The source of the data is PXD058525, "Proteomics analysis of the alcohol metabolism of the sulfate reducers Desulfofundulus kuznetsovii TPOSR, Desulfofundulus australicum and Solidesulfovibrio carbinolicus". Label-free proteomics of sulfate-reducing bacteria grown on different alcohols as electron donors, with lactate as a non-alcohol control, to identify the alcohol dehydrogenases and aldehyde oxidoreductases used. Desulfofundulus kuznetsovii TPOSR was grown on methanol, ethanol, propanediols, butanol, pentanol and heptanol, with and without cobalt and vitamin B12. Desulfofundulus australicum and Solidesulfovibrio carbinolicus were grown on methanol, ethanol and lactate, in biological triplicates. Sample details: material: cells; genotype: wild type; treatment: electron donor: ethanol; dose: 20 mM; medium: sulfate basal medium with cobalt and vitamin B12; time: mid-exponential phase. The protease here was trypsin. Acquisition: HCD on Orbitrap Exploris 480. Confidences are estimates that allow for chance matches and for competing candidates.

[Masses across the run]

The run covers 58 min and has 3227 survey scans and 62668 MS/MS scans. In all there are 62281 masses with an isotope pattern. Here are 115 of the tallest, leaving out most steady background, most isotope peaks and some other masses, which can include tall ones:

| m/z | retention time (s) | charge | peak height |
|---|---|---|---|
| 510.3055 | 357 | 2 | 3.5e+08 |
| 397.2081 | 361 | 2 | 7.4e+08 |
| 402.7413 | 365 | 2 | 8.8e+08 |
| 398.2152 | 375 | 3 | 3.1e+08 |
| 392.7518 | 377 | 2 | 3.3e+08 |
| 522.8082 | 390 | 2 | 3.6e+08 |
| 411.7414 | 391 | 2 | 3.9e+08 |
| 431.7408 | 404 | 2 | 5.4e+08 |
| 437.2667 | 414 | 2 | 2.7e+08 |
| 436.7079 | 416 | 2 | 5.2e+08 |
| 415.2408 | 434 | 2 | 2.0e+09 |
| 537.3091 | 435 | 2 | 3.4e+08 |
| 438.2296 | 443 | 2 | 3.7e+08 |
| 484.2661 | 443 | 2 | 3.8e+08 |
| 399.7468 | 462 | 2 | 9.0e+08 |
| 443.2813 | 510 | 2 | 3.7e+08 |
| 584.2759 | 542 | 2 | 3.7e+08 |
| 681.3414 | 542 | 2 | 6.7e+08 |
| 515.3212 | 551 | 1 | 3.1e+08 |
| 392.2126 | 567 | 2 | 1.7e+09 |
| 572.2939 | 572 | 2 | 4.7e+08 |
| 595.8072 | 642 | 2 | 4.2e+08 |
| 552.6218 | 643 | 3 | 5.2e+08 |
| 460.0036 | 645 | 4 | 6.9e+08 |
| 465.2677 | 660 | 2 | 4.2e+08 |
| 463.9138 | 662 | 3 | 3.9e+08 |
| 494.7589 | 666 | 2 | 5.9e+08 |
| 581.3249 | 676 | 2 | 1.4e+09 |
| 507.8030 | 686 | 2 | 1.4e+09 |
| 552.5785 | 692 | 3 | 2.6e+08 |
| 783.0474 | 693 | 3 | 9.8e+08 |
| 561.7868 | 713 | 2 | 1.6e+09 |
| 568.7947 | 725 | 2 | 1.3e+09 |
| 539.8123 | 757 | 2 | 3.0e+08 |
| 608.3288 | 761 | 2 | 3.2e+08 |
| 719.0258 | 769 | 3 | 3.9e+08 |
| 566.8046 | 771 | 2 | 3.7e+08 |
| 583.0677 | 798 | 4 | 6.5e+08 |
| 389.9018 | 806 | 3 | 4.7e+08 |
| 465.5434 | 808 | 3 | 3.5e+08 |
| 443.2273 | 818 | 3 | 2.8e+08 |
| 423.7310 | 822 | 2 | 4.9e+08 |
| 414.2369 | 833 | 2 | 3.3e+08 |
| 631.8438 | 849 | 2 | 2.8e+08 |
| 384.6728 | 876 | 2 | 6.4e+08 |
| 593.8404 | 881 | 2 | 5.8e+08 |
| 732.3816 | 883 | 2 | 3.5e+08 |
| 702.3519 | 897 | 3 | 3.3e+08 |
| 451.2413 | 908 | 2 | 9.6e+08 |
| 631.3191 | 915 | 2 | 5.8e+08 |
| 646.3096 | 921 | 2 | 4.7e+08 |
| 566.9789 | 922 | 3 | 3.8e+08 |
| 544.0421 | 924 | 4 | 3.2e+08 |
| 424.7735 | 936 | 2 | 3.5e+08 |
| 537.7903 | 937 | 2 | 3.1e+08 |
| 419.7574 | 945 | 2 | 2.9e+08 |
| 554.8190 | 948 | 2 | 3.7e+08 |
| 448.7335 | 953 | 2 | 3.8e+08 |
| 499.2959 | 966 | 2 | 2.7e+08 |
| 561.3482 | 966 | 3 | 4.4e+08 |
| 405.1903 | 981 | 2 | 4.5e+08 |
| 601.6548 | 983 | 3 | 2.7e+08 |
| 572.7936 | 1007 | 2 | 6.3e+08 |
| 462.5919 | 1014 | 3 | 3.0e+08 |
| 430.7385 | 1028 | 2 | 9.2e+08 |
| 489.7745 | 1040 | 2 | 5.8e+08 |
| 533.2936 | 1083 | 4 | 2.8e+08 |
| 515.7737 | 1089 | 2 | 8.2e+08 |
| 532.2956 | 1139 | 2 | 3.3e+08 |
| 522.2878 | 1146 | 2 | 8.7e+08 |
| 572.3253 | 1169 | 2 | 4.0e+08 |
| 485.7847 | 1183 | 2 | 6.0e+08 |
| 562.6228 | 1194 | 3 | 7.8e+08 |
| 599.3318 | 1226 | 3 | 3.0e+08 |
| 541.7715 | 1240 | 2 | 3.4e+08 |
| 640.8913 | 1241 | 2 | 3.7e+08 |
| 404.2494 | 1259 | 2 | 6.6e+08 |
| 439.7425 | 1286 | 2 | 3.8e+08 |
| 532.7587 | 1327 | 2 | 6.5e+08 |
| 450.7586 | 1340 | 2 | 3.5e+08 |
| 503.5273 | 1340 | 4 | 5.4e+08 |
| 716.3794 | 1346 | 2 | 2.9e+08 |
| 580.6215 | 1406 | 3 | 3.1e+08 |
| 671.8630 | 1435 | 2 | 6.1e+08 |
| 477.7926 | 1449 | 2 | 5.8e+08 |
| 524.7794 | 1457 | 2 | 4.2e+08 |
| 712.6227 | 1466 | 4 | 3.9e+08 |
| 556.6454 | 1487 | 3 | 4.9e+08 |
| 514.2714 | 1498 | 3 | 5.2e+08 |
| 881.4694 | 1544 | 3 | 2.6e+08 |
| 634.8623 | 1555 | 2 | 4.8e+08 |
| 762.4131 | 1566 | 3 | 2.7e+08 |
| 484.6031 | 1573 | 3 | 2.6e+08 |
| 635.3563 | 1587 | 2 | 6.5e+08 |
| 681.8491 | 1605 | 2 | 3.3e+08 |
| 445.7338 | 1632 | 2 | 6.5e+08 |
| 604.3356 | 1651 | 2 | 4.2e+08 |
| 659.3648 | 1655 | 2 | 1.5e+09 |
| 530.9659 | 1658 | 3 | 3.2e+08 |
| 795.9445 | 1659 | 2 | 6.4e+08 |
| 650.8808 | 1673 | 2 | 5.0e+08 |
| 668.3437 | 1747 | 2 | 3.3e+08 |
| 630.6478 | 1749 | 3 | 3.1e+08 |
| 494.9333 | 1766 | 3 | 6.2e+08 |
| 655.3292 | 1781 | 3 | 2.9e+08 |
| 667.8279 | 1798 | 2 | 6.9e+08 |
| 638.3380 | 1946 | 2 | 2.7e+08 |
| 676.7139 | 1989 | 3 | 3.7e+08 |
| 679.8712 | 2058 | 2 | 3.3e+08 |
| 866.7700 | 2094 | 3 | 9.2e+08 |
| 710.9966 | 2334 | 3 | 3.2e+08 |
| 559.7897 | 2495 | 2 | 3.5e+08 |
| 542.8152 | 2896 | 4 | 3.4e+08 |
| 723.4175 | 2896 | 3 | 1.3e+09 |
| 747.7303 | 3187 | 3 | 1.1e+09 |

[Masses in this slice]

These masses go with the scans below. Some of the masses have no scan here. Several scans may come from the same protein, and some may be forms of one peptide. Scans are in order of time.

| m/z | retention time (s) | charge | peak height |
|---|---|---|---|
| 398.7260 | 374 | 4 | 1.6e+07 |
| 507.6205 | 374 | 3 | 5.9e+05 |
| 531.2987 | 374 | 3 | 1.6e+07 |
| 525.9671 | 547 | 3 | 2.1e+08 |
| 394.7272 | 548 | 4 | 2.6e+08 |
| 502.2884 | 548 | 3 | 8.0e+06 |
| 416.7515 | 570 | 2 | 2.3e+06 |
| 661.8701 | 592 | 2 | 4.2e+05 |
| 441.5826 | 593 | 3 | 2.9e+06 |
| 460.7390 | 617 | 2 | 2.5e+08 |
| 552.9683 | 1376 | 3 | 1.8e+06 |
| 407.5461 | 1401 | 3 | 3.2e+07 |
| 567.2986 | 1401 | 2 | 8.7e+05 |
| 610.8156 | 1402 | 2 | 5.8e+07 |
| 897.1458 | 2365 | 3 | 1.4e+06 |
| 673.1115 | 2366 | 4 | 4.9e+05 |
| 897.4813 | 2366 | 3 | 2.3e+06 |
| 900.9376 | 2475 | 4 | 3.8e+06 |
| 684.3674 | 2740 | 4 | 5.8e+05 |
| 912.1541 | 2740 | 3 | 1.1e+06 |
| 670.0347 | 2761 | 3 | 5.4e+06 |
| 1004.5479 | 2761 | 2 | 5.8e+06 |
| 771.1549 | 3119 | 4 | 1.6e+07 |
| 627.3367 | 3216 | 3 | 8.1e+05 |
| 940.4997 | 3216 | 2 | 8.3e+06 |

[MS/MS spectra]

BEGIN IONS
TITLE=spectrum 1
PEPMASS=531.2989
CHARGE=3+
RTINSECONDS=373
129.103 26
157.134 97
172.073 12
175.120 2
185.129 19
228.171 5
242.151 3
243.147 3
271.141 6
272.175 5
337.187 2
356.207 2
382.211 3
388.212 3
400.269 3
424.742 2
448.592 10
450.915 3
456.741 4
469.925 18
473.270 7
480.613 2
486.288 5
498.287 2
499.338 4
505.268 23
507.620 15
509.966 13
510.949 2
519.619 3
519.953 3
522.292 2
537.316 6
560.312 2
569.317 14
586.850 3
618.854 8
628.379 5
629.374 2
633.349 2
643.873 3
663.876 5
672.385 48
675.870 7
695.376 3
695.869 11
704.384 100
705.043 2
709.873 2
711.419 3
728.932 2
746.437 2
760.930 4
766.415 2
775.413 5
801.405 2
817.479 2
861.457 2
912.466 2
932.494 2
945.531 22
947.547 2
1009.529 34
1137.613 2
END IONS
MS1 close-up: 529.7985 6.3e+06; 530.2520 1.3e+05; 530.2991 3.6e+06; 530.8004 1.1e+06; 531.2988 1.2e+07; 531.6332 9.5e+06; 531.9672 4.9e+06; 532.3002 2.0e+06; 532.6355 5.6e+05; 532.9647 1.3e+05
Best hit: AIGNVKPHM(ox)EVKPR
Estimated confidence: 99%
Protein: Small ribosomal subunit protein uS7 (rpsG, A0A4P6HMJ3, Solidesulfovibrio carbinolicus)
Peak labels: 704.38 (y12++); 157.13 (a2); 672.39 (y12-CH4SO++); 1009.53 (y8); 505.27 (y8++); 945.53 (y8-CH4SO); 185.13 (b2); 469.93 (y12+++); 507.62 (y13+++); 569.32 (y9++); 509.97 (p-CH4SO+++); 172.07 (internal-GN); 695.87 (y12-NH3++); 618.85 (y10++); 675.87 (y11++); 473.27 (y8-CH4SO++); 271.14 (internal-GNV); 537.32 (y9-CH4SO++); 628.38 (y5); 228.17 (internal-VK); 775.41 (y6); 272.18 (y2); 456.74 (y7++); 760.93 (y13++); 499.34 (y4); 400.27 (y3); 586.85 (y10-CH4SO++); 695.38 (y12-H2O++); 388.21 (y6++); 242.15 (b3); 711.42 (y6-CH4SO); 643.87 (y11-CH4SO++); 450.92 (y11+++); 817.48 (b8); 560.31 (y9-H2O++); 424.74 (y7-CH4SO++); 175.12 (y1)

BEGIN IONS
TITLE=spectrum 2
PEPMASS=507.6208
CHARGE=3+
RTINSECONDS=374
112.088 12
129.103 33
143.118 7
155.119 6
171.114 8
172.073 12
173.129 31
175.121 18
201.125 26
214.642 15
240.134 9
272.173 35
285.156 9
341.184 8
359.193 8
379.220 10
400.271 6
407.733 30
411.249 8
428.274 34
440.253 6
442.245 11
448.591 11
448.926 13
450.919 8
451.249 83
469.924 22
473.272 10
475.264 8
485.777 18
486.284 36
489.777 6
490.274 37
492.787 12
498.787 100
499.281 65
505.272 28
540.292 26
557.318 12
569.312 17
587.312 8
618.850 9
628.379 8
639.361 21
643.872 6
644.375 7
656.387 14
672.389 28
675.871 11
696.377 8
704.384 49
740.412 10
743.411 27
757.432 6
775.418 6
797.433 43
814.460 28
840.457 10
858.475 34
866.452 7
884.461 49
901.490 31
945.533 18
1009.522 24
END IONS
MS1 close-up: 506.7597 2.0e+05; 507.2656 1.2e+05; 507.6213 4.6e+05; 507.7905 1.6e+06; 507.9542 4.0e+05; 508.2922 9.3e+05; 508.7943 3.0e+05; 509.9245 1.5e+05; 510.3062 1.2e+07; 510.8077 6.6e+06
Compared with scan 1, this peptide measures about 71.03 Da lighter. The two peak together, so the shorter may have broken off the longer in the ion source. The peaks in common include that scan's y8, y8++, y9++, y10++, y11++, y11+++, y12++ and y12+++. Moved by the same mass: that scan's b3 to 171.11 (b2 here).
Best hit: IGNVKPHM(ox)EVKPR
Estimated confidence: 99%
Protein: Small ribosomal subunit protein uS7 (rpsG, A0A4P6HMJ3, Solidesulfovibrio carbinolicus)
Peak labels: 704.38 (y12++); 486.28 (p-CH4SO+++); 272.17 (y2); 672.39 (y12-CH4SO++); 505.27 (y8++); 1009.52 (y8); 469.92 (y12+++); 175.12 (y1); 945.53 (y8-CH4SO); 569.31 (y9++); 112.09 (imm(R-NH3)); 675.87 (y11++); 473.27 (y8-CH4SO++); 618.85 (y10++); 285.16 (b3); 450.92 (y11+++); 628.38 (y5); 171.11 (b2); 644.38 (y11-CH4SO++ 13C); 143.12 (a2); 643.87 (y11-CH4SO++); 775.42 (y6); 400.27 (y3)

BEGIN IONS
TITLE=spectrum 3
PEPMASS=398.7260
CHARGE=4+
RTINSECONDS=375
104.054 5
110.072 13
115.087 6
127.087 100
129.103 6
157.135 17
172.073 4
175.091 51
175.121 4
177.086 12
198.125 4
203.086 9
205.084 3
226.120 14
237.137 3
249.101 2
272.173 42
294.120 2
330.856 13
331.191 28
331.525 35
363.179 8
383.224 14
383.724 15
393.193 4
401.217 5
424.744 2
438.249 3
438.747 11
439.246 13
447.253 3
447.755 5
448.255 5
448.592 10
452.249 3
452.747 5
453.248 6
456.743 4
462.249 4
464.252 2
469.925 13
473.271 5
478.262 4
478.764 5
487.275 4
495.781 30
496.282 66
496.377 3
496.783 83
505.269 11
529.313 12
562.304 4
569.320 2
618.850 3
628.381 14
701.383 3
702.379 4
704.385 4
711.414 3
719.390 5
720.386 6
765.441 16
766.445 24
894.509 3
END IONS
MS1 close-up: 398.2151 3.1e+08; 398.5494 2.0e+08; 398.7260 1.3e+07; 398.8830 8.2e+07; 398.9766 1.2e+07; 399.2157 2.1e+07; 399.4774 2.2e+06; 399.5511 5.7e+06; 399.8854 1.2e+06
The same neutral mass as scan 1, in a different charge state and at about the same time. Shared peaks include scan 1's y2, y5, y7++, y8++, y9++, y10++, y12++ and y12+++.
Best hit: AIGNVKPHM(ox)EVKPR
Estimated confidence: 85%
Alternatives: AIGNVKPM(ox)HEVKPR [10%]
Protein: Small ribosomal subunit protein uS7 (rpsG, A0A4P6HMJ3, Solidesulfovibrio carbinolicus)
Peak labels (best match): 272.17 (y2); 157.14 (a2); 628.38 (y5); 469.93 (y12+++); 110.07 (imm(H)); 505.27 (y8++); 473.27 (y8-CH4SO++); 104.05 (imm(M)); 175.12 (y1); 456.74 (y7++); 704.39 (y12++); 618.85 (y10++); 711.41 (y6-CH4SO); 569.32 (y9++); 424.74 (y7-CH4SO++)

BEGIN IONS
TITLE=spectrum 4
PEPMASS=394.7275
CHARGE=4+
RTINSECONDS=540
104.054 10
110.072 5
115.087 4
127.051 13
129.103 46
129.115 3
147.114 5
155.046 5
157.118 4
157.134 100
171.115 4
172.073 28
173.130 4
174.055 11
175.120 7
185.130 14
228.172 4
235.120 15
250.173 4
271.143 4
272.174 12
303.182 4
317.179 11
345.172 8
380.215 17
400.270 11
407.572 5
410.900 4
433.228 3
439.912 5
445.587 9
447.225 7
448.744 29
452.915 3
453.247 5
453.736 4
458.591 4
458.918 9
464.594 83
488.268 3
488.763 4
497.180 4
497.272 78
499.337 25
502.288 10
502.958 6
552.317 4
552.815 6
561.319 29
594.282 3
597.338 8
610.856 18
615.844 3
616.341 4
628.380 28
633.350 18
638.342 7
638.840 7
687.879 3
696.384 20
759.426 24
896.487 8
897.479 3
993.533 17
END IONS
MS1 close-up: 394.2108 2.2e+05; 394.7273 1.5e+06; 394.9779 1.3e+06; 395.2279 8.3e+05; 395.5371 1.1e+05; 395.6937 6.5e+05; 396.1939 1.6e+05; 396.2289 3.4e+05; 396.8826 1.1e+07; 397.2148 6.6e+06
Relative to scan 1, this peptide measures about 15.99 Da lighter. Recurring here: that scan's b2, y1, y2, y3, y4 and y5. Shifted by that mass, divided by the ion's charge: scan 1's y6 to 759.43, y6++ to 380.22, y7++ to 448.74, y8 to 993.53, y8++ to 497.27.
Best hit: AIGNVKPHMEVKPR
Estimated confidence: 99%
Protein: Small ribosomal subunit protein uS7 (rpsG, A0A4P6HMJ3, Solidesulfovibrio carbinolicus)
Peak labels: 157.13 (a2); 464.59 (y12+++); 497.27 (y8++); 561.32 (y9++); 448.74 (y7++); 172.07 (internal-GN); 628.38 (y5); 499.34 (y4); 759.43 (y6); 696.38 (y12++); 610.86 (y10++); 380.22 (y6++); 993.53 (y8); 235.12 (internal-PH); 185.13 (b2); 272.17 (y2); 400.27 (y3); 502.29 (y13+++); 104.05 (imm(M)); 445.59 (y11+++); 896.49 (y7); 175.12 (y1); 552.82 (y9-H2O++ 13C); 110.07 (imm(H)); 407.57 (y10+++); 552.32 (y9-H2O++); 171.12 (internal-IG); 488.76 (y8-NH3++); 250.17 (y4++); 228.17 (internal-VK); 271.14 (internal-GNV); 488.27 (y8-H2O++); 687.88 (y12-NH3++); 129.12 (imm(R))

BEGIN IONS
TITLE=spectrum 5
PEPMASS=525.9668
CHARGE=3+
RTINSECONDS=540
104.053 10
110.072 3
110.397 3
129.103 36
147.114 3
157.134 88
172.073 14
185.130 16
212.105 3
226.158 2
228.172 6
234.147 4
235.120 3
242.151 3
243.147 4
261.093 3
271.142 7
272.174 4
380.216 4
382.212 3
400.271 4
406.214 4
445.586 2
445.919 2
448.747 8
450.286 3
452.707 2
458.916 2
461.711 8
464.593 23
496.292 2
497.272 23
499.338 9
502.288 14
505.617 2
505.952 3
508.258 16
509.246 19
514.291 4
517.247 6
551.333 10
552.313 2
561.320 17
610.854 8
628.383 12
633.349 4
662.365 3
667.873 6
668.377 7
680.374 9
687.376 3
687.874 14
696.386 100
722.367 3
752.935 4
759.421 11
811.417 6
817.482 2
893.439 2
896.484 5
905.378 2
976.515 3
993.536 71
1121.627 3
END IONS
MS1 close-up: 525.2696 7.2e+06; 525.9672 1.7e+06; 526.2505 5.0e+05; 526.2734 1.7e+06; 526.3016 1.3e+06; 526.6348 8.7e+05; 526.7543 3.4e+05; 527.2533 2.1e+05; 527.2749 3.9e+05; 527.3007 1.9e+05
The same neutral mass as scan 4, at another charge and at about the same time. The peaks in common include scan 4's y8, y8++, y9++, y10++, y11+++, y12++, y12+++ and y13+++.
Best hit: AIGNVKPHMEVKPR
Estimated confidence: 99%
Protein: Small ribosomal subunit protein uS7 (rpsG, A0A4P6HMJ3, Solidesulfovibrio carbinolicus)
Peak labels: 696.39 (y12++); 157.13 (a2); 993.54 (y8); 497.27 (y8++); 464.59 (y12+++); 561.32 (y9++); 185.13 (b2); 172.07 (internal-GN); 502.29 (y13+++); 687.87 (y12-NH3++); 628.38 (y5); 759.42 (y6); 104.05 (imm(M)); 499.34 (y4); 610.85 (y10++); 448.75 (y7++); 668.38 (y11++ 13C); 271.14 (internal-GNV); 228.17 (internal-VK); 667.87 (y11++); 896.48 (y7); 272.17 (y2); 400.27 (y3); 380.22 (y6++); 752.94 (y13++); 235.12 (internal-PH); 976.52 (y8-NH3); 261.09 (internal-ME); 242.15 (b3); 1121.63 (y9); 687.38 (y12-H2O++); 722.37 (internal-PHMEVK); 110.07 (imm(H)); 445.92 (y11+++ 13C); 445.59 (y11+++); 552.31 (y9-H2O++); 226.16 (internal-KP)

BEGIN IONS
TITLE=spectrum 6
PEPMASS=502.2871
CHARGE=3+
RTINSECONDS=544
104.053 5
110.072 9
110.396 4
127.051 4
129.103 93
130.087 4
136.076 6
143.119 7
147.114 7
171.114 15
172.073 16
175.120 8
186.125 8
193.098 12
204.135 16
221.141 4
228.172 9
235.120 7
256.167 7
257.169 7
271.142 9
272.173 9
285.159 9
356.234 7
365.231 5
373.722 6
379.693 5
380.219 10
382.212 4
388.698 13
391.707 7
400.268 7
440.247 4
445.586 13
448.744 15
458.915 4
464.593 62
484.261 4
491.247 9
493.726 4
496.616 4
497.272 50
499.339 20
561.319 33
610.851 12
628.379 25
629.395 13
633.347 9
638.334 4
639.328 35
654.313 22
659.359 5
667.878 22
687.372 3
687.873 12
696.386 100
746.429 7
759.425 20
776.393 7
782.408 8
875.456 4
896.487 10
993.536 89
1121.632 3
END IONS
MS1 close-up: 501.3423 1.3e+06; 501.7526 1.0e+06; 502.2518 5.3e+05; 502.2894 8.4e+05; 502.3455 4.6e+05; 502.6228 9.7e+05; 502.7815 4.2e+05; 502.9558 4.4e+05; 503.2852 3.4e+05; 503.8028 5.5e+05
Relative to scan 2, this peptide measures about 16.00 Da lighter. Recurring here: scan 2's b2, b3, y1, y2, y3 and y5. Shifted by that mass, divided by the ion's charge: scan 2's y6 to 759.43, y8 to 993.54, y8++ to 497.27, y9++ to 561.32, y10++ to 610.85.
Best hit: IGNVKPHMEVKPR
Estimated confidence: 99%
Protein: Small ribosomal subunit protein uS7 (rpsG, A0A4P6HMJ3, Solidesulfovibrio carbinolicus)
Peak labels: 696.39 (y12++); 993.54 (y8); 464.59 (y12+++); 497.27 (y8++); 561.32 (y9++); 628.38 (y5); 667.88 (y11++); 499.34 (y4); 759.43 (y6); 172.07 (internal-GN); 448.74 (y7++); 171.11 (b2); 445.59 (y11+++); 610.85 (y10++); 687.87 (y12-NH3++); 896.49 (y7); 380.22 (y6++); 110.07 (imm(H)); 272.17 (y2); 228.17 (internal-VK); 271.14 (internal-GNV); 285.16 (b3); 175.12 (y1); 235.12 (internal-PH); 400.27 (y3); 143.12 (a2); 746.43 (b7); 373.72 (b7++); 104.05 (imm(M)); 659.36 (y11-NH3++); 496.62 (p-NH3+++); 687.37 (y12-H2O++); 1121.63 (y9)

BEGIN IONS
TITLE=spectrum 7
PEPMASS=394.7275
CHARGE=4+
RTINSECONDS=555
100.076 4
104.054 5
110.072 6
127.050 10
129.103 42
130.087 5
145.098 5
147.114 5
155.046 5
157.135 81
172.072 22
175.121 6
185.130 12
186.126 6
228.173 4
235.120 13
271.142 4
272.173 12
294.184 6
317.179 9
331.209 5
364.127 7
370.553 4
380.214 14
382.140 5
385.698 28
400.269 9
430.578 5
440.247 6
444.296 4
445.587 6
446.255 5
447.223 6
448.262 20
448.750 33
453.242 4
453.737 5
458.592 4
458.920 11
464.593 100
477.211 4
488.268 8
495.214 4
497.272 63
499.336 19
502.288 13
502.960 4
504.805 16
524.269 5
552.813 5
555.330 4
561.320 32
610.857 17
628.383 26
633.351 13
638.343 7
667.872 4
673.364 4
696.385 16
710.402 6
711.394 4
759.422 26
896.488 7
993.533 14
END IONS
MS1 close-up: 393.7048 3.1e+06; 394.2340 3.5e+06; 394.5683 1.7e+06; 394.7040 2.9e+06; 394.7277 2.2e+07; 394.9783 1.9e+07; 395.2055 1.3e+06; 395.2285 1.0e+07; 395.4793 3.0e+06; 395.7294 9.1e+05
The same precursor as scan 4 and at about the same time. The peaks in common include scan 4's y8, y8++, y9++, y10++, y11+++, y12++, y12+++ and y13+++.
Best hit: AIGNVKPHMEVKPR
Estimated confidence: 99%
Protein: Small ribosomal subunit protein uS7 (rpsG, A0A4P6HMJ3, Solidesulfovibrio carbinolicus)
Peak labels: 464.59 (y12+++); 157.14 (a2); 497.27 (y8++); 448.75 (y7++); 561.32 (y9++); 628.38 (y5); 759.42 (y6); 172.07 (internal-GN); 499.34 (y4); 610.86 (y10++); 696.39 (y12++); 993.53 (y8); 380.21 (y6++); 235.12 (internal-PH); 502.29 (y13+++); 272.17 (y2); 185.13 (b2); 400.27 (y3); 488.27 (y8-H2O++); 896.49 (y7); 445.59 (y11+++); 175.12 (y1); 110.07 (imm(H)); 552.81 (y9-NH3++); 104.05 (imm(M)); 228.17 (internal-VK); 271.14 (internal-GNV); 667.87 (y11++)

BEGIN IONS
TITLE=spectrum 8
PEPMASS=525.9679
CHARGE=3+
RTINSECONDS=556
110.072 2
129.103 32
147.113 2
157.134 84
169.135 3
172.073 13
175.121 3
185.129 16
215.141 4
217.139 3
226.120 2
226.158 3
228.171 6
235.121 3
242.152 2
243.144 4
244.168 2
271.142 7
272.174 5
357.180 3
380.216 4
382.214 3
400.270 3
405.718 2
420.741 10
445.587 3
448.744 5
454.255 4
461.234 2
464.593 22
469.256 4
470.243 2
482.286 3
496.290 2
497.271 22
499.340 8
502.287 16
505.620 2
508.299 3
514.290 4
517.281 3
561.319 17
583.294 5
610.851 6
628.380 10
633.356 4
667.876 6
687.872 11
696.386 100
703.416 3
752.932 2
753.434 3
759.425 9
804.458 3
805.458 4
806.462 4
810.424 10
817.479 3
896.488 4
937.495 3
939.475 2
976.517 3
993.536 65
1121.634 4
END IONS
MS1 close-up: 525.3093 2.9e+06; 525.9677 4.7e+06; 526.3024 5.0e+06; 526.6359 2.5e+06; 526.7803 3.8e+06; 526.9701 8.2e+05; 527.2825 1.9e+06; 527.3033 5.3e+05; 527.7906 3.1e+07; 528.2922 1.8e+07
The same neutral mass as scan 4, in a different charge state and at about the same time. Shared peaks include that scan's y8, y8++, y9++, y10++, y11+++, y12++, y12+++ and y13+++.
Best hit: AIGNVKPHMEVKPR
Estimated confidence: 99%
Protein: Small ribosomal subunit protein uS7 (rpsG, A0A4P6HMJ3, Solidesulfovibrio carbinolicus)
Peak labels: 696.39 (y12++); 157.13 (a2); 993.54 (y8); 497.27 (y8++); 464.59 (y12+++); 561.32 (y9++); 185.13 (b2); 502.29 (y13+++); 172.07 (internal-GN); 687.87 (y12-NH3++); 628.38 (y5); 759.43 (y6); 499.34 (y4); 271.14 (internal-GNV); 667.88 (y11++); 228.17 (internal-VK); 610.85 (y10++); 448.74 (y7++); 272.17 (y2); 896.49 (y7); 1121.63 (y9); 380.22 (y6++); 400.27 (y3); 817.48 (b8); 235.12 (internal-PH); 445.59 (y11+++); 753.43 (y13++ 13C); 976.52 (y8-NH3); 175.12 (y1); 226.16 (internal-KP); 110.07 (imm(H)); 242.15 (b3); 752.93 (y13++)

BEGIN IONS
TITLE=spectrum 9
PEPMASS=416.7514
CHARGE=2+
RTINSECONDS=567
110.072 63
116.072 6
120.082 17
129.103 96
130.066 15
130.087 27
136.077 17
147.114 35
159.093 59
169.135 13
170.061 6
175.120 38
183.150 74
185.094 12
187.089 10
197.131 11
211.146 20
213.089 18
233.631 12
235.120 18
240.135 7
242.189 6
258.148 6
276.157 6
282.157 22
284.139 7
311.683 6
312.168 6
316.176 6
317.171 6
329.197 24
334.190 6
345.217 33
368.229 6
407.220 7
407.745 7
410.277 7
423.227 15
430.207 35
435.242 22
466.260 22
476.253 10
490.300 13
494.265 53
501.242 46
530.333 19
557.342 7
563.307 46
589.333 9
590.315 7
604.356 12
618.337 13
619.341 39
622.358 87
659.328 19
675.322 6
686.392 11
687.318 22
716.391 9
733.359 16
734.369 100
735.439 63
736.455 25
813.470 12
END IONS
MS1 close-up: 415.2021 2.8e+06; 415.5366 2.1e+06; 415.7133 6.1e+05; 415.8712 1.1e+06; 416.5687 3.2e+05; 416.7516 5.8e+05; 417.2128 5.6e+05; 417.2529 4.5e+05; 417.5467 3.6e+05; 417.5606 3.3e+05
Best hit: PLKAFEK
Estimated confidence: 99%
Protein: Small ribosomal subunit protein uS7 (rpsG, A0A4P6HMJ3, Solidesulfovibrio carbinolicus)
Peak labels: 129.10 (y1-H2O); 622.36 (y5); 183.15 (a2); 735.44 (y6); 494.27 (y4); 147.11 (y1); 130.09 (y1-NH3); 211.15 (b2); 120.08 (imm(F)); 423.23 (y3); 604.36 (y5-H2O); 686.39 (b6); 197.13 (b4-NH3++); 476.25 (y4-H2O); 410.28 (b4); 407.75 (p-H2O++); 557.34 (b5); 311.68 (y5++); 368.23 (y6++); 276.16 (y2); 258.15 (y2-H2O)

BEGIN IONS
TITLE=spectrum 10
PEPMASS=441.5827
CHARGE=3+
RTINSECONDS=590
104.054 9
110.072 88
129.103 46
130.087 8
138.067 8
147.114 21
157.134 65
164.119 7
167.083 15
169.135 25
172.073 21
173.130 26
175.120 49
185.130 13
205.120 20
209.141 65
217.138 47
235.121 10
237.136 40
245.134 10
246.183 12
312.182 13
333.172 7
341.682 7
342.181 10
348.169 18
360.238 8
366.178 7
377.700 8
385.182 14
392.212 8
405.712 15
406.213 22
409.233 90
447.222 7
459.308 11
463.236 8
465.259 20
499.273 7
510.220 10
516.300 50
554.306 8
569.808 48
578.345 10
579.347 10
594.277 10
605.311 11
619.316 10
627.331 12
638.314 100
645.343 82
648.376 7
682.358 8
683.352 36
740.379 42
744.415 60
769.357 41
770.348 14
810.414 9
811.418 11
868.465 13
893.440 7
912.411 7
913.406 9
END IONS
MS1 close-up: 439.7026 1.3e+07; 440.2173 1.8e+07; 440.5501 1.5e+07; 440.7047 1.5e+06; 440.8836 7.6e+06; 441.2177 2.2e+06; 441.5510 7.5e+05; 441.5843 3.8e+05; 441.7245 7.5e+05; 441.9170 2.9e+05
Against scan 5, this peptide measures about 253.15 Da lighter. Shared peaks include that scan's b2. Shifted by that mass, divided by the ion's charge: scan 5's y3 to 147.11 (y1 here), y4 to 246.18 (y2 here), y8 to 740.38 (y6 here), y9 to 868.47 (y7 here), y12++ to 569.81 (y10++ here).
Best hit: AIGNVKPHMEVK
Estimated confidence: 90%
Protein: Small ribosomal subunit protein uS7 (rpsG, A0A4P6HMJ3, Solidesulfovibrio carbinolicus)
Peak labels: 110.07 (imm(H)); 157.13 (a2); 569.81 (y10++); 129.10 (y1-H2O); 740.38 (y6); 147.11 (y1); 185.13 (b2); 868.47 (y7); 246.18 (y2); 594.28 (internal-PHMEV); 104.05 (imm(M)); 130.09 (y1-NH3)

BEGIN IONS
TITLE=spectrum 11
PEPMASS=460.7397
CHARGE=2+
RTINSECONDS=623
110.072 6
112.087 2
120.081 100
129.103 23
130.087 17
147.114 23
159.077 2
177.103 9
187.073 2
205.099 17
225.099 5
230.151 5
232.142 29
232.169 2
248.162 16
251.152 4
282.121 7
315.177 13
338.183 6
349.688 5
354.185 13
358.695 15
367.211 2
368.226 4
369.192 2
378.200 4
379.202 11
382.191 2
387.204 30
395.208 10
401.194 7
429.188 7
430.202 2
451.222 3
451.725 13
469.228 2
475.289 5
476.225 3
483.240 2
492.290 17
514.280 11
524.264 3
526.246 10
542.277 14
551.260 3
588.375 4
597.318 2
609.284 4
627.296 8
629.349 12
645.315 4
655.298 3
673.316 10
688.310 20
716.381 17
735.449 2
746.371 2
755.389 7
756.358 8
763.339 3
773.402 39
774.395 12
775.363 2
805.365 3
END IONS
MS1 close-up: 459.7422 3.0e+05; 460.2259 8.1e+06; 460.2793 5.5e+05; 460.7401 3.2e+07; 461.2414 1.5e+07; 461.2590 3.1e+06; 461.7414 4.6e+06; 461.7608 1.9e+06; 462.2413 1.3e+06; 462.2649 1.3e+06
Best hit: FGSHLMTK
Estimated confidence: 99%
Protein: Small ribosomal subunit protein uS7 (rpsG, A0A4P6HMJ3, Solidesulfovibrio carbinolicus)
Peak labels: 120.08 (imm(F)); 773.40 (y7); 387.20 (y7++); 147.11 (y1); 129.10 (y1-H2O); 492.29 (y4); 130.09 (y1-NH3); 716.38 (y6); 205.10 (b2); 248.16 (y2); 358.70 (y6++); 542.28 (b5); 315.18 (y5++); 629.35 (y5); 514.28 (a5); 379.20 (y3); 673.32 (b6); 395.21 (internal-GSHL); 177.10 (a2); 756.36 (b7-H2O); 755.39 (y7-H2O); 429.19 (b4); 282.12 (internal-GSH); 401.19 (a4); 110.07 (imm(H)); 338.18 (internal-SHL); 230.15 (y2-H2O); 225.10 (internal-SH); 349.69 (y6-H2O++); 378.20 (y7-H2O++); 251.15 (internal-HL); 524.26 (b5-H2O); 469.23 (internal-SHLM); 382.19 (internal-HLM); 483.24 (internal-HLMT)

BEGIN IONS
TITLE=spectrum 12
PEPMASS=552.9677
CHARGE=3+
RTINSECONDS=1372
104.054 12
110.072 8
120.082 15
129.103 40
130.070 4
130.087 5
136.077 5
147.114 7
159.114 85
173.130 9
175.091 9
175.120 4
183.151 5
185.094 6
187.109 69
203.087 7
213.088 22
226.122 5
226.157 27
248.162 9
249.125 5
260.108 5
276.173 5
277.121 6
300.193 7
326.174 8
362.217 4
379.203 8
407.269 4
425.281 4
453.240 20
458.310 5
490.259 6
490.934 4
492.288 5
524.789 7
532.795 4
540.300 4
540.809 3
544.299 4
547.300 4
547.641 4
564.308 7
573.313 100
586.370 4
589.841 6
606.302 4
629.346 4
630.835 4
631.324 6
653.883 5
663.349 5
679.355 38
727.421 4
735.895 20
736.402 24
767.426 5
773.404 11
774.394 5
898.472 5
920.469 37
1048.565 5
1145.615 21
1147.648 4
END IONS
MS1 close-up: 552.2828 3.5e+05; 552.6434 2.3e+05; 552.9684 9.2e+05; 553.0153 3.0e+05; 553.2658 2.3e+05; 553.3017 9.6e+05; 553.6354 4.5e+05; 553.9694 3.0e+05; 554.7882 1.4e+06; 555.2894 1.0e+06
Against scan 11, the neutral mass is about 736.42 Da heavier. Recurring here: scan 11's y1, y2, y3, y4, y5 and y7.
Best hit: SVLPDPKFGSHLMTK
Estimated confidence: 99%
Protein: Small ribosomal subunit protein uS7 (rpsG, A0A4P6HMJ3, Solidesulfovibrio carbinolicus)
Peak labels: 573.31 (y10++); 159.11 (a2); 187.11 (b2); 129.10 (y1-H2O); 679.36 (y12++); 920.47 (y8); 226.16 (internal-PK); 736.40 (y13++ 13C); 213.09 (internal-PD); 1145.62 (y10); 453.24 (y12+++); 735.90 (y13++); 120.08 (imm(F)); 104.05 (imm(M)); 773.40 (y7); 248.16 (y2); 326.17 (internal-LPD); 110.07 (imm(H)); 379.20 (y3); 564.31 (y10-H2O++); 524.79 (y9++); 300.19 (b3); 147.11 (y1); 185.09 (internal-PD-CO); 276.17 (internal-KF); 1048.57 (y9); 130.09 (y1-NH3); 492.29 (y4); 630.84 (y11++); 490.93 (y13+++); 629.35 (y5)

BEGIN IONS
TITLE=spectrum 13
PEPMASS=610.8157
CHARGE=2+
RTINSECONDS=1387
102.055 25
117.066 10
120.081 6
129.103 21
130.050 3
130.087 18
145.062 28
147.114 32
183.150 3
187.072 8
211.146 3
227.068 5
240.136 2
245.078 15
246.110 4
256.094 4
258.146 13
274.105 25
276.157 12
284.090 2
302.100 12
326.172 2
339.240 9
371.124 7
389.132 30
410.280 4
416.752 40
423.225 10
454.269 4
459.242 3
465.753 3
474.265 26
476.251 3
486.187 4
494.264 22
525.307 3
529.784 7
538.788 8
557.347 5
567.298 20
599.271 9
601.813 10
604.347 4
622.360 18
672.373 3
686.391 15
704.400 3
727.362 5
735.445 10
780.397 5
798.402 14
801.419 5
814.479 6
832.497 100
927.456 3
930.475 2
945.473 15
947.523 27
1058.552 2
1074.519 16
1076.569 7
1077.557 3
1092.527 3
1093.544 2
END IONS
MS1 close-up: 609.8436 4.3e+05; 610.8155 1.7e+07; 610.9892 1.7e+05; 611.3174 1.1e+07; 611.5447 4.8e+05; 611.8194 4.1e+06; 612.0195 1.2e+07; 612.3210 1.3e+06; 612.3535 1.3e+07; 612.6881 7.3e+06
Compared with scan 9, this peptide measures about 388.13 Da heavier. The peaks in common include that scan's y1, y2, y3, y4, y5 and y6. Moved by the same mass: that scan's b2 to 599.27 (b6 here), b4 to 798.40 (b8 here), b5 to 945.47 (b9 here), b6 to 1074.52 (b10 here).
Best hit: SGEDPLKAFEK
Estimated confidence: 99%
Protein: Small ribosomal subunit protein uS7 (rpsG, A0A4P6HMJ3, Solidesulfovibrio carbinolicus)
Peak labels: 832.50 (y7); 416.75 (y7++); 147.11 (y1); 389.13 (b4); 145.06 (b2); 947.52 (y8); 474.27 (y8++); 102.06 (imm(E)); 274.11 (b3); 494.26 (y4); 129.10 (y1-H2O); 567.30 (y10++); 622.36 (y5); 130.09 (y1-NH3); 1074.52 (b10); 686.39 (internal-PLKAFE); 945.47 (b9); 245.08 (internal-ED); 798.40 (b8); 258.15 (y2-H2O); 302.10 (internal-GED); 276.16 (y2); 735.45 (y6); 423.23 (y3); 117.07 (a2); 601.81 (p-H2O++); 339.24 (internal-PLK); 599.27 (b6); 187.07 (internal-GE); 538.79 (y9++); 1076.57 (y9); 371.12 (b4-H2O); 529.78 (y9-H2O++); 814.48 (y7-H2O); 120.08 (imm(F)); 227.07 (internal-ED-H2O); 727.36 (b7); 557.35 (internal-PLKAF); 780.40 (b8-H2O); 486.19 (b5); 410.28 (internal-PLKA); 246.11 (a3); 256.09 (b3-H2O); 604.35 (y5-H2O); 454.27 (internal-DPLK); 465.75 (y8-NH3++); 476.25 (y4-H2O); 211.15 (internal-PL); 183.15 (internal-PL-CO); 927.46 (b9-H2O); 1058.55 (y9-H2O); 326.17 (internal-DPL); 284.09 (internal-GED-H2O)

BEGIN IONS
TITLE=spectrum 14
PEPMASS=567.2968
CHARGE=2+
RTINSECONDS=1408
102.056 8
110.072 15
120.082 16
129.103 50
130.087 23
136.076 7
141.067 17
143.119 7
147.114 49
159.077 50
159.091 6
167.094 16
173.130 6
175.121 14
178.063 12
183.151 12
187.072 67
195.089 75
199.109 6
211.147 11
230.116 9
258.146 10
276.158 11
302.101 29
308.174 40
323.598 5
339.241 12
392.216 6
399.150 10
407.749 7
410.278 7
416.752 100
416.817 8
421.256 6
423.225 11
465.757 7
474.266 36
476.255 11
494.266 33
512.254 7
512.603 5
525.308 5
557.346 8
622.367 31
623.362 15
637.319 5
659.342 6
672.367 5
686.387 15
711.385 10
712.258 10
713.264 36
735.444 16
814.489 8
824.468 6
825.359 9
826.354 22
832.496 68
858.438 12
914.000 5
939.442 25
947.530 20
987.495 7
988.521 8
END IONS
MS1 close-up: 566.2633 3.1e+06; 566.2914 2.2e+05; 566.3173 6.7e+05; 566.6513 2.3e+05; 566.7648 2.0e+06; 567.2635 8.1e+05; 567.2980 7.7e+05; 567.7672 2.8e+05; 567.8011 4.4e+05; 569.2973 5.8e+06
Against scan 13, this peptide measures about 87.04 Da lighter. The two peak together, so the shorter may have broken off the longer in the ion source. Shared peaks include scan 13's y3, y4, y5, y6, y7, y7++, y8 and y8++. Moved by the same mass: scan 13's b3 to 187.07 (b2 here), b4 to 302.10 (b3 here), b5 to 399.15 (b4 here), b9 to 858.44 (b8 here), b10 to 987.50 (b9 here).
Best hit: GEDPLKAFEK
Estimated confidence: 99%
Protein: Small ribosomal subunit protein uS7 (rpsG, A0A4P6HMJ3, Solidesulfovibrio carbinolicus)
Peak labels: 416.75 (y7++); 832.50 (y7); 187.07 (b2); 159.08 (a2); 129.10 (y1-H2O); 147.11 (y1); 474.27 (y8++); 494.27 (y4); 622.37 (y5); 302.10 (b3); 130.09 (y1-NH3); 947.53 (y8); 735.44 (y6); 120.08 (imm(F)); 686.39 (internal-PLKAFE); 858.44 (b8); 183.15 (internal-PL-CO); 339.24 (internal-PLK); 276.16 (y2); 211.15 (internal-PL); 476.26 (y4-H2O); 423.23 (y3); 399.15 (b4); 258.15 (y2-H2O); 557.35 (internal-PLKAF); 102.06 (imm(E)); 814.49 (y7-H2O); 407.75 (y7-H2O++); 987.50 (b9); 465.76 (y8-NH3++); 410.28 (internal-PLKA)

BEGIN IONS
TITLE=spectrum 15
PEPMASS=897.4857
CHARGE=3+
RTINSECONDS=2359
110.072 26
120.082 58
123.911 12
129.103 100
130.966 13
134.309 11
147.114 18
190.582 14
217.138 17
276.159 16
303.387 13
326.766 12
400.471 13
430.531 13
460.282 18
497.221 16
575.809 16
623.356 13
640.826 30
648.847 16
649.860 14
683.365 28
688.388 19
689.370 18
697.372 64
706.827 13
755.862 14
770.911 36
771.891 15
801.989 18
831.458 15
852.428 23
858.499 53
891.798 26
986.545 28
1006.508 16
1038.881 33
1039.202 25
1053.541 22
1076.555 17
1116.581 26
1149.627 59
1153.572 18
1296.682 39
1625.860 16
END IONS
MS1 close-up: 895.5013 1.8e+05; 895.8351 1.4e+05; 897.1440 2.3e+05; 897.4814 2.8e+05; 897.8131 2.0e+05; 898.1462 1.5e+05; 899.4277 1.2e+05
Best hit: LMHDGKKGVAENLFYQAVEVLAEK at M+1
Estimated confidence: 90%
Protein: Small ribosomal subunit protein uS7 (rpsG, A0A4P6HMJ3, Solidesulfovibrio carbinolicus)
Peak labels: 129.10 (y1-H2O); 697.37 (b13++); 1149.63 (y10); 120.08 (imm(F)); 858.50 (y8); 1296.68 (y11); 770.91 (b14++); 640.83 (b12++); 986.55 (y9); 110.07 (imm(H)); 852.43 (b15++); 688.39 (y6); 460.28 (y4); 147.11 (y1); 217.14 (a2); 648.85 (y11++); 497.22 (b4); 276.16 (y2)

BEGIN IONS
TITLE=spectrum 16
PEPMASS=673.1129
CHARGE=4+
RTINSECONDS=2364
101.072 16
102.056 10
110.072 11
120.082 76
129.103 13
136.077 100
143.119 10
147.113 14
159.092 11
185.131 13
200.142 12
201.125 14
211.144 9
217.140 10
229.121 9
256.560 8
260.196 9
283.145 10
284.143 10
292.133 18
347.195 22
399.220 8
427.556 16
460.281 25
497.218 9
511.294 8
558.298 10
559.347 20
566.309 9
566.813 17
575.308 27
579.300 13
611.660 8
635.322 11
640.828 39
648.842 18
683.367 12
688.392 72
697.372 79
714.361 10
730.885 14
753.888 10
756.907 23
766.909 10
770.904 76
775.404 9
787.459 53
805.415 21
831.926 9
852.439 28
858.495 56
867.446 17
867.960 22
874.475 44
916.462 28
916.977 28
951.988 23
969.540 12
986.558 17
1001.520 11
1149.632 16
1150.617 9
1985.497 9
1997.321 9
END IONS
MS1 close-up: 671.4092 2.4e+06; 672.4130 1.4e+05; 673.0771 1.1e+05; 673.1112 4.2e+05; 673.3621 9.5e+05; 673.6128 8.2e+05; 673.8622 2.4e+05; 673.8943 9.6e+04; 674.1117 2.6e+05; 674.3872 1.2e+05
Best hit: LMHDGKKGVAENLFYQAVEVLAEK
Estimated confidence: 99%
Protein: Small ribosomal subunit protein uS7 (rpsG, A0A4P6HMJ3, Solidesulfovibrio carbinolicus)
Peak labels: 136.08 (imm(Y)); 697.37 (b13++); 770.90 (b14++); 120.08 (imm(F)); 688.39 (y6); 858.50 (y8); 787.46 (y7); 640.83 (b12++); 852.44 (b15++); 916.46 (b16++); 575.31 (y10++); 460.28 (y4); 951.99 (b17++); 347.20 (y3); 805.42 (b22+++); 559.35 (y5); 648.84 (y11++); 292.13 (internal-YQ); 986.56 (y9); 867.45 (b8); 101.07 (imm(Q)); 427.56 (b12+++); 1149.63 (y10); 201.13 (internal-VE-CO); 147.11 (y1); 129.10 (y1-H2O); 185.13 (internal-LA); 969.54 (y9-NH3); 1001.52 (b18++); 110.07 (imm(H)); 753.89 (y13-NH3++); 217.14 (a2); 102.06 (imm(E)); 229.12 (internal-VE); 497.22 (b4); 566.31 (y10-H2O++)

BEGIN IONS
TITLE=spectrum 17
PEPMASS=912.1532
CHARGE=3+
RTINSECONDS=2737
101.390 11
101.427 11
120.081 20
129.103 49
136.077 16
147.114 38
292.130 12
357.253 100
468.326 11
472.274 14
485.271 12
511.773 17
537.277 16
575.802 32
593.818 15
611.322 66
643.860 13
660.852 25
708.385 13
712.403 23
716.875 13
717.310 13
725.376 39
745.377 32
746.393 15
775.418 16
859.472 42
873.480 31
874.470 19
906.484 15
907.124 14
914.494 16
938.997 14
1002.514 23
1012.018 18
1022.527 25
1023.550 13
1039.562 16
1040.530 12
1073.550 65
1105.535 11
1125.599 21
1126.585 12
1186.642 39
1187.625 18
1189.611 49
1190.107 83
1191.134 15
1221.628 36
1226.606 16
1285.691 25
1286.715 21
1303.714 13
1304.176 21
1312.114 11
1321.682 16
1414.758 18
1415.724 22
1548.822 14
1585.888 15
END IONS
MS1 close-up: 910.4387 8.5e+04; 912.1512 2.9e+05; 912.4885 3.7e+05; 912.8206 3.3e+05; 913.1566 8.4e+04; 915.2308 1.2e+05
Best hit: KGVAENLFYQAVEVLAEKSGEDPLK
Estimated confidence: 99%
Protein: Small ribosomal subunit protein uS7 (rpsG, A0A4P6HMJ3, Solidesulfovibrio carbinolicus)
Peak labels: 357.25 (y3); 1190.11 (y21++); 611.32 (b11++); 1073.55 (y10); 129.10 (y1-H2O); 1189.61 (b22++); 859.47 (b8); 1186.64 (y11); 725.38 (b13++); 147.11 (y1); 1221.63 (b11); 575.80 (b10++); 745.38 (y7); 873.48 (y8); 660.85 (b12++); 1022.53 (b9); 1285.69 (y12); 1002.51 (y9); 712.40 (b7); 1125.60 (y20++); 120.08 (imm(F)); 1012.02 (y18++); 1414.76 (y13); 511.77 (b9++); 537.28 (y10++); 136.08 (imm(Y)); 906.48 (p-NH3+++); 593.82 (y11++); 1548.82 (b14); 472.27 (y4); 716.88 (b13-NH3++); 292.13 (internal-YQ); 485.27 (b5)

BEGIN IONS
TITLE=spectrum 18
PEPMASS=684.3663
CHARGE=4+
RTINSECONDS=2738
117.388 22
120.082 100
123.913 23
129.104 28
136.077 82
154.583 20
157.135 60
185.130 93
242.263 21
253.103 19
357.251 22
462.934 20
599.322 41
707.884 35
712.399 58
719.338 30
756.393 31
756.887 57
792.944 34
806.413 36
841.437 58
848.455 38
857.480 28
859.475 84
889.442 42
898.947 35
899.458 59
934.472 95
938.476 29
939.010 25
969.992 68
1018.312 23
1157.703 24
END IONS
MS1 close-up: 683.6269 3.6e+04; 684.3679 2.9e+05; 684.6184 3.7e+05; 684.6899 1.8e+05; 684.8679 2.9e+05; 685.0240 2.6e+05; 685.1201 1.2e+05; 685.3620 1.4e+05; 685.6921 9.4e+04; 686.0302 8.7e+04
The same neutral mass as scan 17, at another charge and at about the same time. Recurring here: scan 17's b7, b8 and y3.
Best hit: KGVAENLFYQAVEVLAEKSGEDPLK
Estimated confidence: 60%
Protein: Small ribosomal subunit protein uS7 (rpsG, A0A4P6HMJ3, Solidesulfovibrio carbinolicus), if the peptide is right
Peak labels: 120.08 (imm(F)); 859.48 (b8); 136.08 (imm(Y)); 712.40 (b7); 599.32 (b6); 848.46 (y16-NH3++); 707.88 (y13++); 792.94 (y15++); 938.48 (y17++); 129.10 (y1-H2O); 357.25 (y3)

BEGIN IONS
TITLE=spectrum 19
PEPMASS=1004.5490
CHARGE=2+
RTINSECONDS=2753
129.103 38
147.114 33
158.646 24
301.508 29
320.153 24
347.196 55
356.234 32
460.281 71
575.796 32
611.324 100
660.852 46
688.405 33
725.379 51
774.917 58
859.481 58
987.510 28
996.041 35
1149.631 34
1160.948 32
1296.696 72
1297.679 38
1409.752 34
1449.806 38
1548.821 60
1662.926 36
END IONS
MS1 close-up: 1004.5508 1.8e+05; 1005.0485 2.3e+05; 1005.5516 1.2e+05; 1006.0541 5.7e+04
Compared with scan 16, the neutral mass is about 681.34 Da lighter. The peaks in common include scan 16's y1, y3, y4, y6 and y10. Moved by the same mass, divided by the ion's charge: that scan's b16++ to 575.80 (b10++ here), b17++ to 611.32 (b11++ here), b18++ to 660.85 (b12++ here).
Best hit: KGVAENLFYQAVEVLAEK
Estimated confidence: 99%
Protein: Small ribosomal subunit protein uS7 (rpsG, A0A4P6HMJ3, Solidesulfovibrio carbinolicus)
Peak labels: 611.32 (b11++); 1296.70 (y11); 460.28 (y4); 1548.82 (b14); 859.48 (b8); 774.92 (b14++); 347.20 (y3); 725.38 (b13++); 660.85 (b12++); 129.10 (y1-H2O); 996.04 (p-NH3++); 1409.75 (y12); 1149.63 (y10); 688.41 (y6); 147.11 (y1); 575.80 (b10++); 356.23 (b4)

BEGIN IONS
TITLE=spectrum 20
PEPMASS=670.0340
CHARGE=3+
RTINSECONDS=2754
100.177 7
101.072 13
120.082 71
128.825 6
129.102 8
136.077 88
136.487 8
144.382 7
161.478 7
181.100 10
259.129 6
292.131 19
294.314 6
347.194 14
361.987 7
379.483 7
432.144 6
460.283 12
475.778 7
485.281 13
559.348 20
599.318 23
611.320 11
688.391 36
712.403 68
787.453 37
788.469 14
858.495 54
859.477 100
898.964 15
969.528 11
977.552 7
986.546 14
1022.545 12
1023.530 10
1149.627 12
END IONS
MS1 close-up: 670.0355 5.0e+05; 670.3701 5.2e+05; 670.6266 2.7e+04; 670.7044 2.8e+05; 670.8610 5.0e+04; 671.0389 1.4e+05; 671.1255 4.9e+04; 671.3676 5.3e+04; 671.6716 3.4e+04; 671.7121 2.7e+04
Same neutral mass as scan 19, at another charge and at about the same time. The peaks in common include scan 19's b8, b11++, y3, y4, y6 and y10.
Best hit: KGVAENLFYQAVEVLAEK
Estimated confidence: 99%
Protein: Small ribosomal subunit protein uS7 (rpsG, A0A4P6HMJ3, Solidesulfovibrio carbinolicus)
Peak labels: 859.48 (b8); 136.08 (imm(Y)); 120.08 (imm(F)); 712.40 (b7); 858.50 (y8); 787.45 (y7); 688.39 (y6); 599.32 (b6); 559.35 (y5); 292.13 (internal-YQ); 347.19 (y3); 986.55 (y9); 101.07 (imm(Q)); 485.28 (b5); 1149.63 (y10); 1022.55 (b9); 460.28 (y4); 611.32 (b11++); 969.53 (y9-NH3); 129.10 (y1-H2O); 259.13 (y2-NH3)

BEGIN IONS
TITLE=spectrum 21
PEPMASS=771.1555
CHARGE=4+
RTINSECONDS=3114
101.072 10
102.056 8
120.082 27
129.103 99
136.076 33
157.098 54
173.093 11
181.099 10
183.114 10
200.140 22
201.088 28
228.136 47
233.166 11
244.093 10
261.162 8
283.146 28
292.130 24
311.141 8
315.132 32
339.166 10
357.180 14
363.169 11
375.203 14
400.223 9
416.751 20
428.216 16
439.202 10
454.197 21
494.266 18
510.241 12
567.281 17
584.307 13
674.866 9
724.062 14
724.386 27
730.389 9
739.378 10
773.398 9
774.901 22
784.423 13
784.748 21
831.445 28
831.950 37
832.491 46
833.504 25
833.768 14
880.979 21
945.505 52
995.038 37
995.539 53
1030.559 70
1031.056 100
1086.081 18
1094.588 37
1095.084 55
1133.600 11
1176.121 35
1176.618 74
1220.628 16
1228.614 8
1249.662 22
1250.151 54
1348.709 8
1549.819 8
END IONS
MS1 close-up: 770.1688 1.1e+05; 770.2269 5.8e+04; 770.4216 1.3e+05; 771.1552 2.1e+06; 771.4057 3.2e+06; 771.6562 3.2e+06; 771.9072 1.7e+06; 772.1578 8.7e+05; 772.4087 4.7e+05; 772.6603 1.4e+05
Against scan 13, this peptide measures about 1860.98 Da heavier. Shared peaks include scan 13's y4, y7 and y7++.
Best hit: GVAENLFYQAVEVLAEKSGEDPLKAFEK
Estimated confidence: 99%
Protein: Small ribosomal subunit protein uS7 (rpsG, A0A4P6HMJ3, Solidesulfovibrio carbinolicus)
Peak labels: 1031.06 (y19++ 13C); 129.10 (a2); 1176.62 (y21++ 13C); 1030.56 (y19++); 1095.08 (y20++ 13C); 157.10 (b2); 995.54 (y18++ 13C); 945.51 (y17++); 228.14 (b3); 832.49 (y7); 831.95 (y15++ 13C); 995.04 (y18++); 1094.59 (y20++); 1176.12 (y21++); 136.08 (imm(Y)); 315.13 (internal-AEN); 201.09 (internal-AE); 831.45 (y15++); 283.15 (internal-FY-CO); 120.08 (imm(F)); 292.13 (internal-YQ); 1249.66 (y22++); 774.90 (y14++); 200.14 (a3); 880.98 (y16++); 454.20 (b5-NH3); 416.75 (y7++); 1086.08 (y20-NH3++); 494.27 (y4); 567.28 (b6-NH3); 1220.63 (y11); 428.22 (internal-AENL); 375.20 (internal-NLF); 357.18 (b4); 584.31 (b6); 784.42 (y21+++); 510.24 (internal-FYQA); 173.09 (internal-AE-CO); 233.17 (internal-LF-CO); 1133.60 (y10); 363.17 (internal-YQA); 439.20 (internal-FYQ); 244.09 (internal-EN); 101.07 (imm(Q)); 339.17 (b4-H2O); 739.38 (y13++); 730.39 (y13-H2O++); 674.87 (y12++); 102.06 (imm(E)); 311.14 (internal-FY); 261.16 (internal-LF); 1348.71 (y12)

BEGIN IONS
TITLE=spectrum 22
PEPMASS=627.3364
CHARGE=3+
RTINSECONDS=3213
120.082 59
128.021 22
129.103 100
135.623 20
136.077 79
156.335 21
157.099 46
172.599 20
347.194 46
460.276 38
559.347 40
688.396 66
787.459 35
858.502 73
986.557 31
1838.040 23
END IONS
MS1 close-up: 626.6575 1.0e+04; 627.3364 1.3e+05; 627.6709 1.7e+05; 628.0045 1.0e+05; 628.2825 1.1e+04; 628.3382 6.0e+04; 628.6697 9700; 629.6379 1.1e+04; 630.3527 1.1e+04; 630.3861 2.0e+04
Against scan 20, the neutral mass is about 128.09 Da lighter. Shared peaks include scan 20's y3, y4, y5, y6, y7, y8 and y9.
Best hit: GVAENLFYQAVEVLAEK
Estimated confidence: 99%
Protein: Small ribosomal subunit protein uS7 (rpsG, A0A4P6HMJ3, Solidesulfovibrio carbinolicus)
Peak labels: 129.10 (a2); 136.08 (imm(Y)); 858.50 (y8); 688.40 (y6); 120.08 (imm(F)); 347.19 (y3); 157.10 (b2); 559.35 (y5); 460.28 (y4); 787.46 (y7); 986.56 (y9)

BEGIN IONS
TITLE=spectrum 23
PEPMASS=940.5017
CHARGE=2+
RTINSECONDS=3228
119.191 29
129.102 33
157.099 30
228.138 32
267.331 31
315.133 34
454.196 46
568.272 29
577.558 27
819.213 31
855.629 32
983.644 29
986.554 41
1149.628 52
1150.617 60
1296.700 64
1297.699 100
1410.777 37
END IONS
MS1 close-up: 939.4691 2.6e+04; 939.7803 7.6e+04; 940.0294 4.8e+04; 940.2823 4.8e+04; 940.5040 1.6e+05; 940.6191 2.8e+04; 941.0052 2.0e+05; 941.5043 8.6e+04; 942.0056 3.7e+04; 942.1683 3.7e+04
Compared with scan 19, the neutral mass is about 128.09 Da lighter. Recurring here: scan 19's y10 and y11. Shifted by that mass: that scan's b4 to 228.14 (b3 here).
Best hit: GVAENLFYQAVEVLAEK
Estimated confidence: 90%
Protein: Small ribosomal subunit protein uS7 (rpsG, A0A4P6HMJ3, Solidesulfovibrio carbinolicus)
Peak labels: 1297.70 (y11 13C); 1296.70 (y11); 1149.63 (y10); 454.20 (b5-NH3); 315.13 (internal-AEN); 129.10 (a2); 228.14 (b3); 157.10 (b2)

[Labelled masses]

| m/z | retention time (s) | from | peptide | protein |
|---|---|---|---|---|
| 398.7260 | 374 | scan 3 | AIGNVKPHM(ox)EVKPR | rpsG |
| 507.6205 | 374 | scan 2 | IGNVKPHM(ox)EVKPR | rpsG |
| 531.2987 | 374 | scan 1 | AIGNVKPHM(ox)EVKPR | rpsG |
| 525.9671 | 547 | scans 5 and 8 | AIGNVKPHMEVKPR | rpsG |
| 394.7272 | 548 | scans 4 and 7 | AIGNVKPHMEVKPR | rpsG |
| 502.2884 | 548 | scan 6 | IGNVKPHMEVKPR | rpsG |
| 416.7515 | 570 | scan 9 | PLKAFEK | rpsG |
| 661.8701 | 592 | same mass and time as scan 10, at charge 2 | AIGNVKPHMEVK | rpsG |
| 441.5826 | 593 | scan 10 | AIGNVKPHMEVK | rpsG |
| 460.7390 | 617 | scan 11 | FGSHLMTK | rpsG |
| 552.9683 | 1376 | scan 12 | SVLPDPKFGSHLMTK | rpsG |
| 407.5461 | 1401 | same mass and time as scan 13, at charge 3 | SGEDPLKAFEK | rpsG |
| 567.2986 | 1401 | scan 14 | GEDPLKAFEK | rpsG |
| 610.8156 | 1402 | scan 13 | SGEDPLKAFEK | rpsG |
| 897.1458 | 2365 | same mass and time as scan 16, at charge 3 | LMHDGKKGVAENLFYQAVEVLAEK | rpsG |
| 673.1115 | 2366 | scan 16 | LMHDGKKGVAENLFYQAVEVLAEK | rpsG |
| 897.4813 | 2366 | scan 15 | LMHDGKKGVAENLFYQAVEVLAEK at M+1 | rpsG |
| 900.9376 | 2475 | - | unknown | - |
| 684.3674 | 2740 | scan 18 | KGVAENLFYQAVEVLAEKSGEDPLK (uncertain) | rpsG, if the peptide is right |
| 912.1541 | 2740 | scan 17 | KGVAENLFYQAVEVLAEKSGEDPLK | rpsG |
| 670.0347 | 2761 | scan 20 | KGVAENLFYQAVEVLAEK | rpsG |
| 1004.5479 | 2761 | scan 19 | KGVAENLFYQAVEVLAEK | rpsG |
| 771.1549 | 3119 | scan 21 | GVAENLFYQAVEVLAEKSGEDPLKAFEK | rpsG |
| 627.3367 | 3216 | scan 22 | GVAENLFYQAVEVLAEK | rpsG |
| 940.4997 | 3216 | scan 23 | GVAENLFYQAVEVLAEK | rpsG |

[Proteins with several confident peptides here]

- Scans 1, 2, 3, 4, 5, 6, 7, 8, 9, 10, 11, 12, 13, 14, 15, 16, 17, 19, 20, 21, 22 and 23: 13 peptides of Small ribosomal subunit protein uS7 (rpsG, A0A4P6HMJ3, Solidesulfovibrio carbinolicus). These scans cover residues 11-25 and 30-78 of its 156 residues. Scan 18 may belong here too.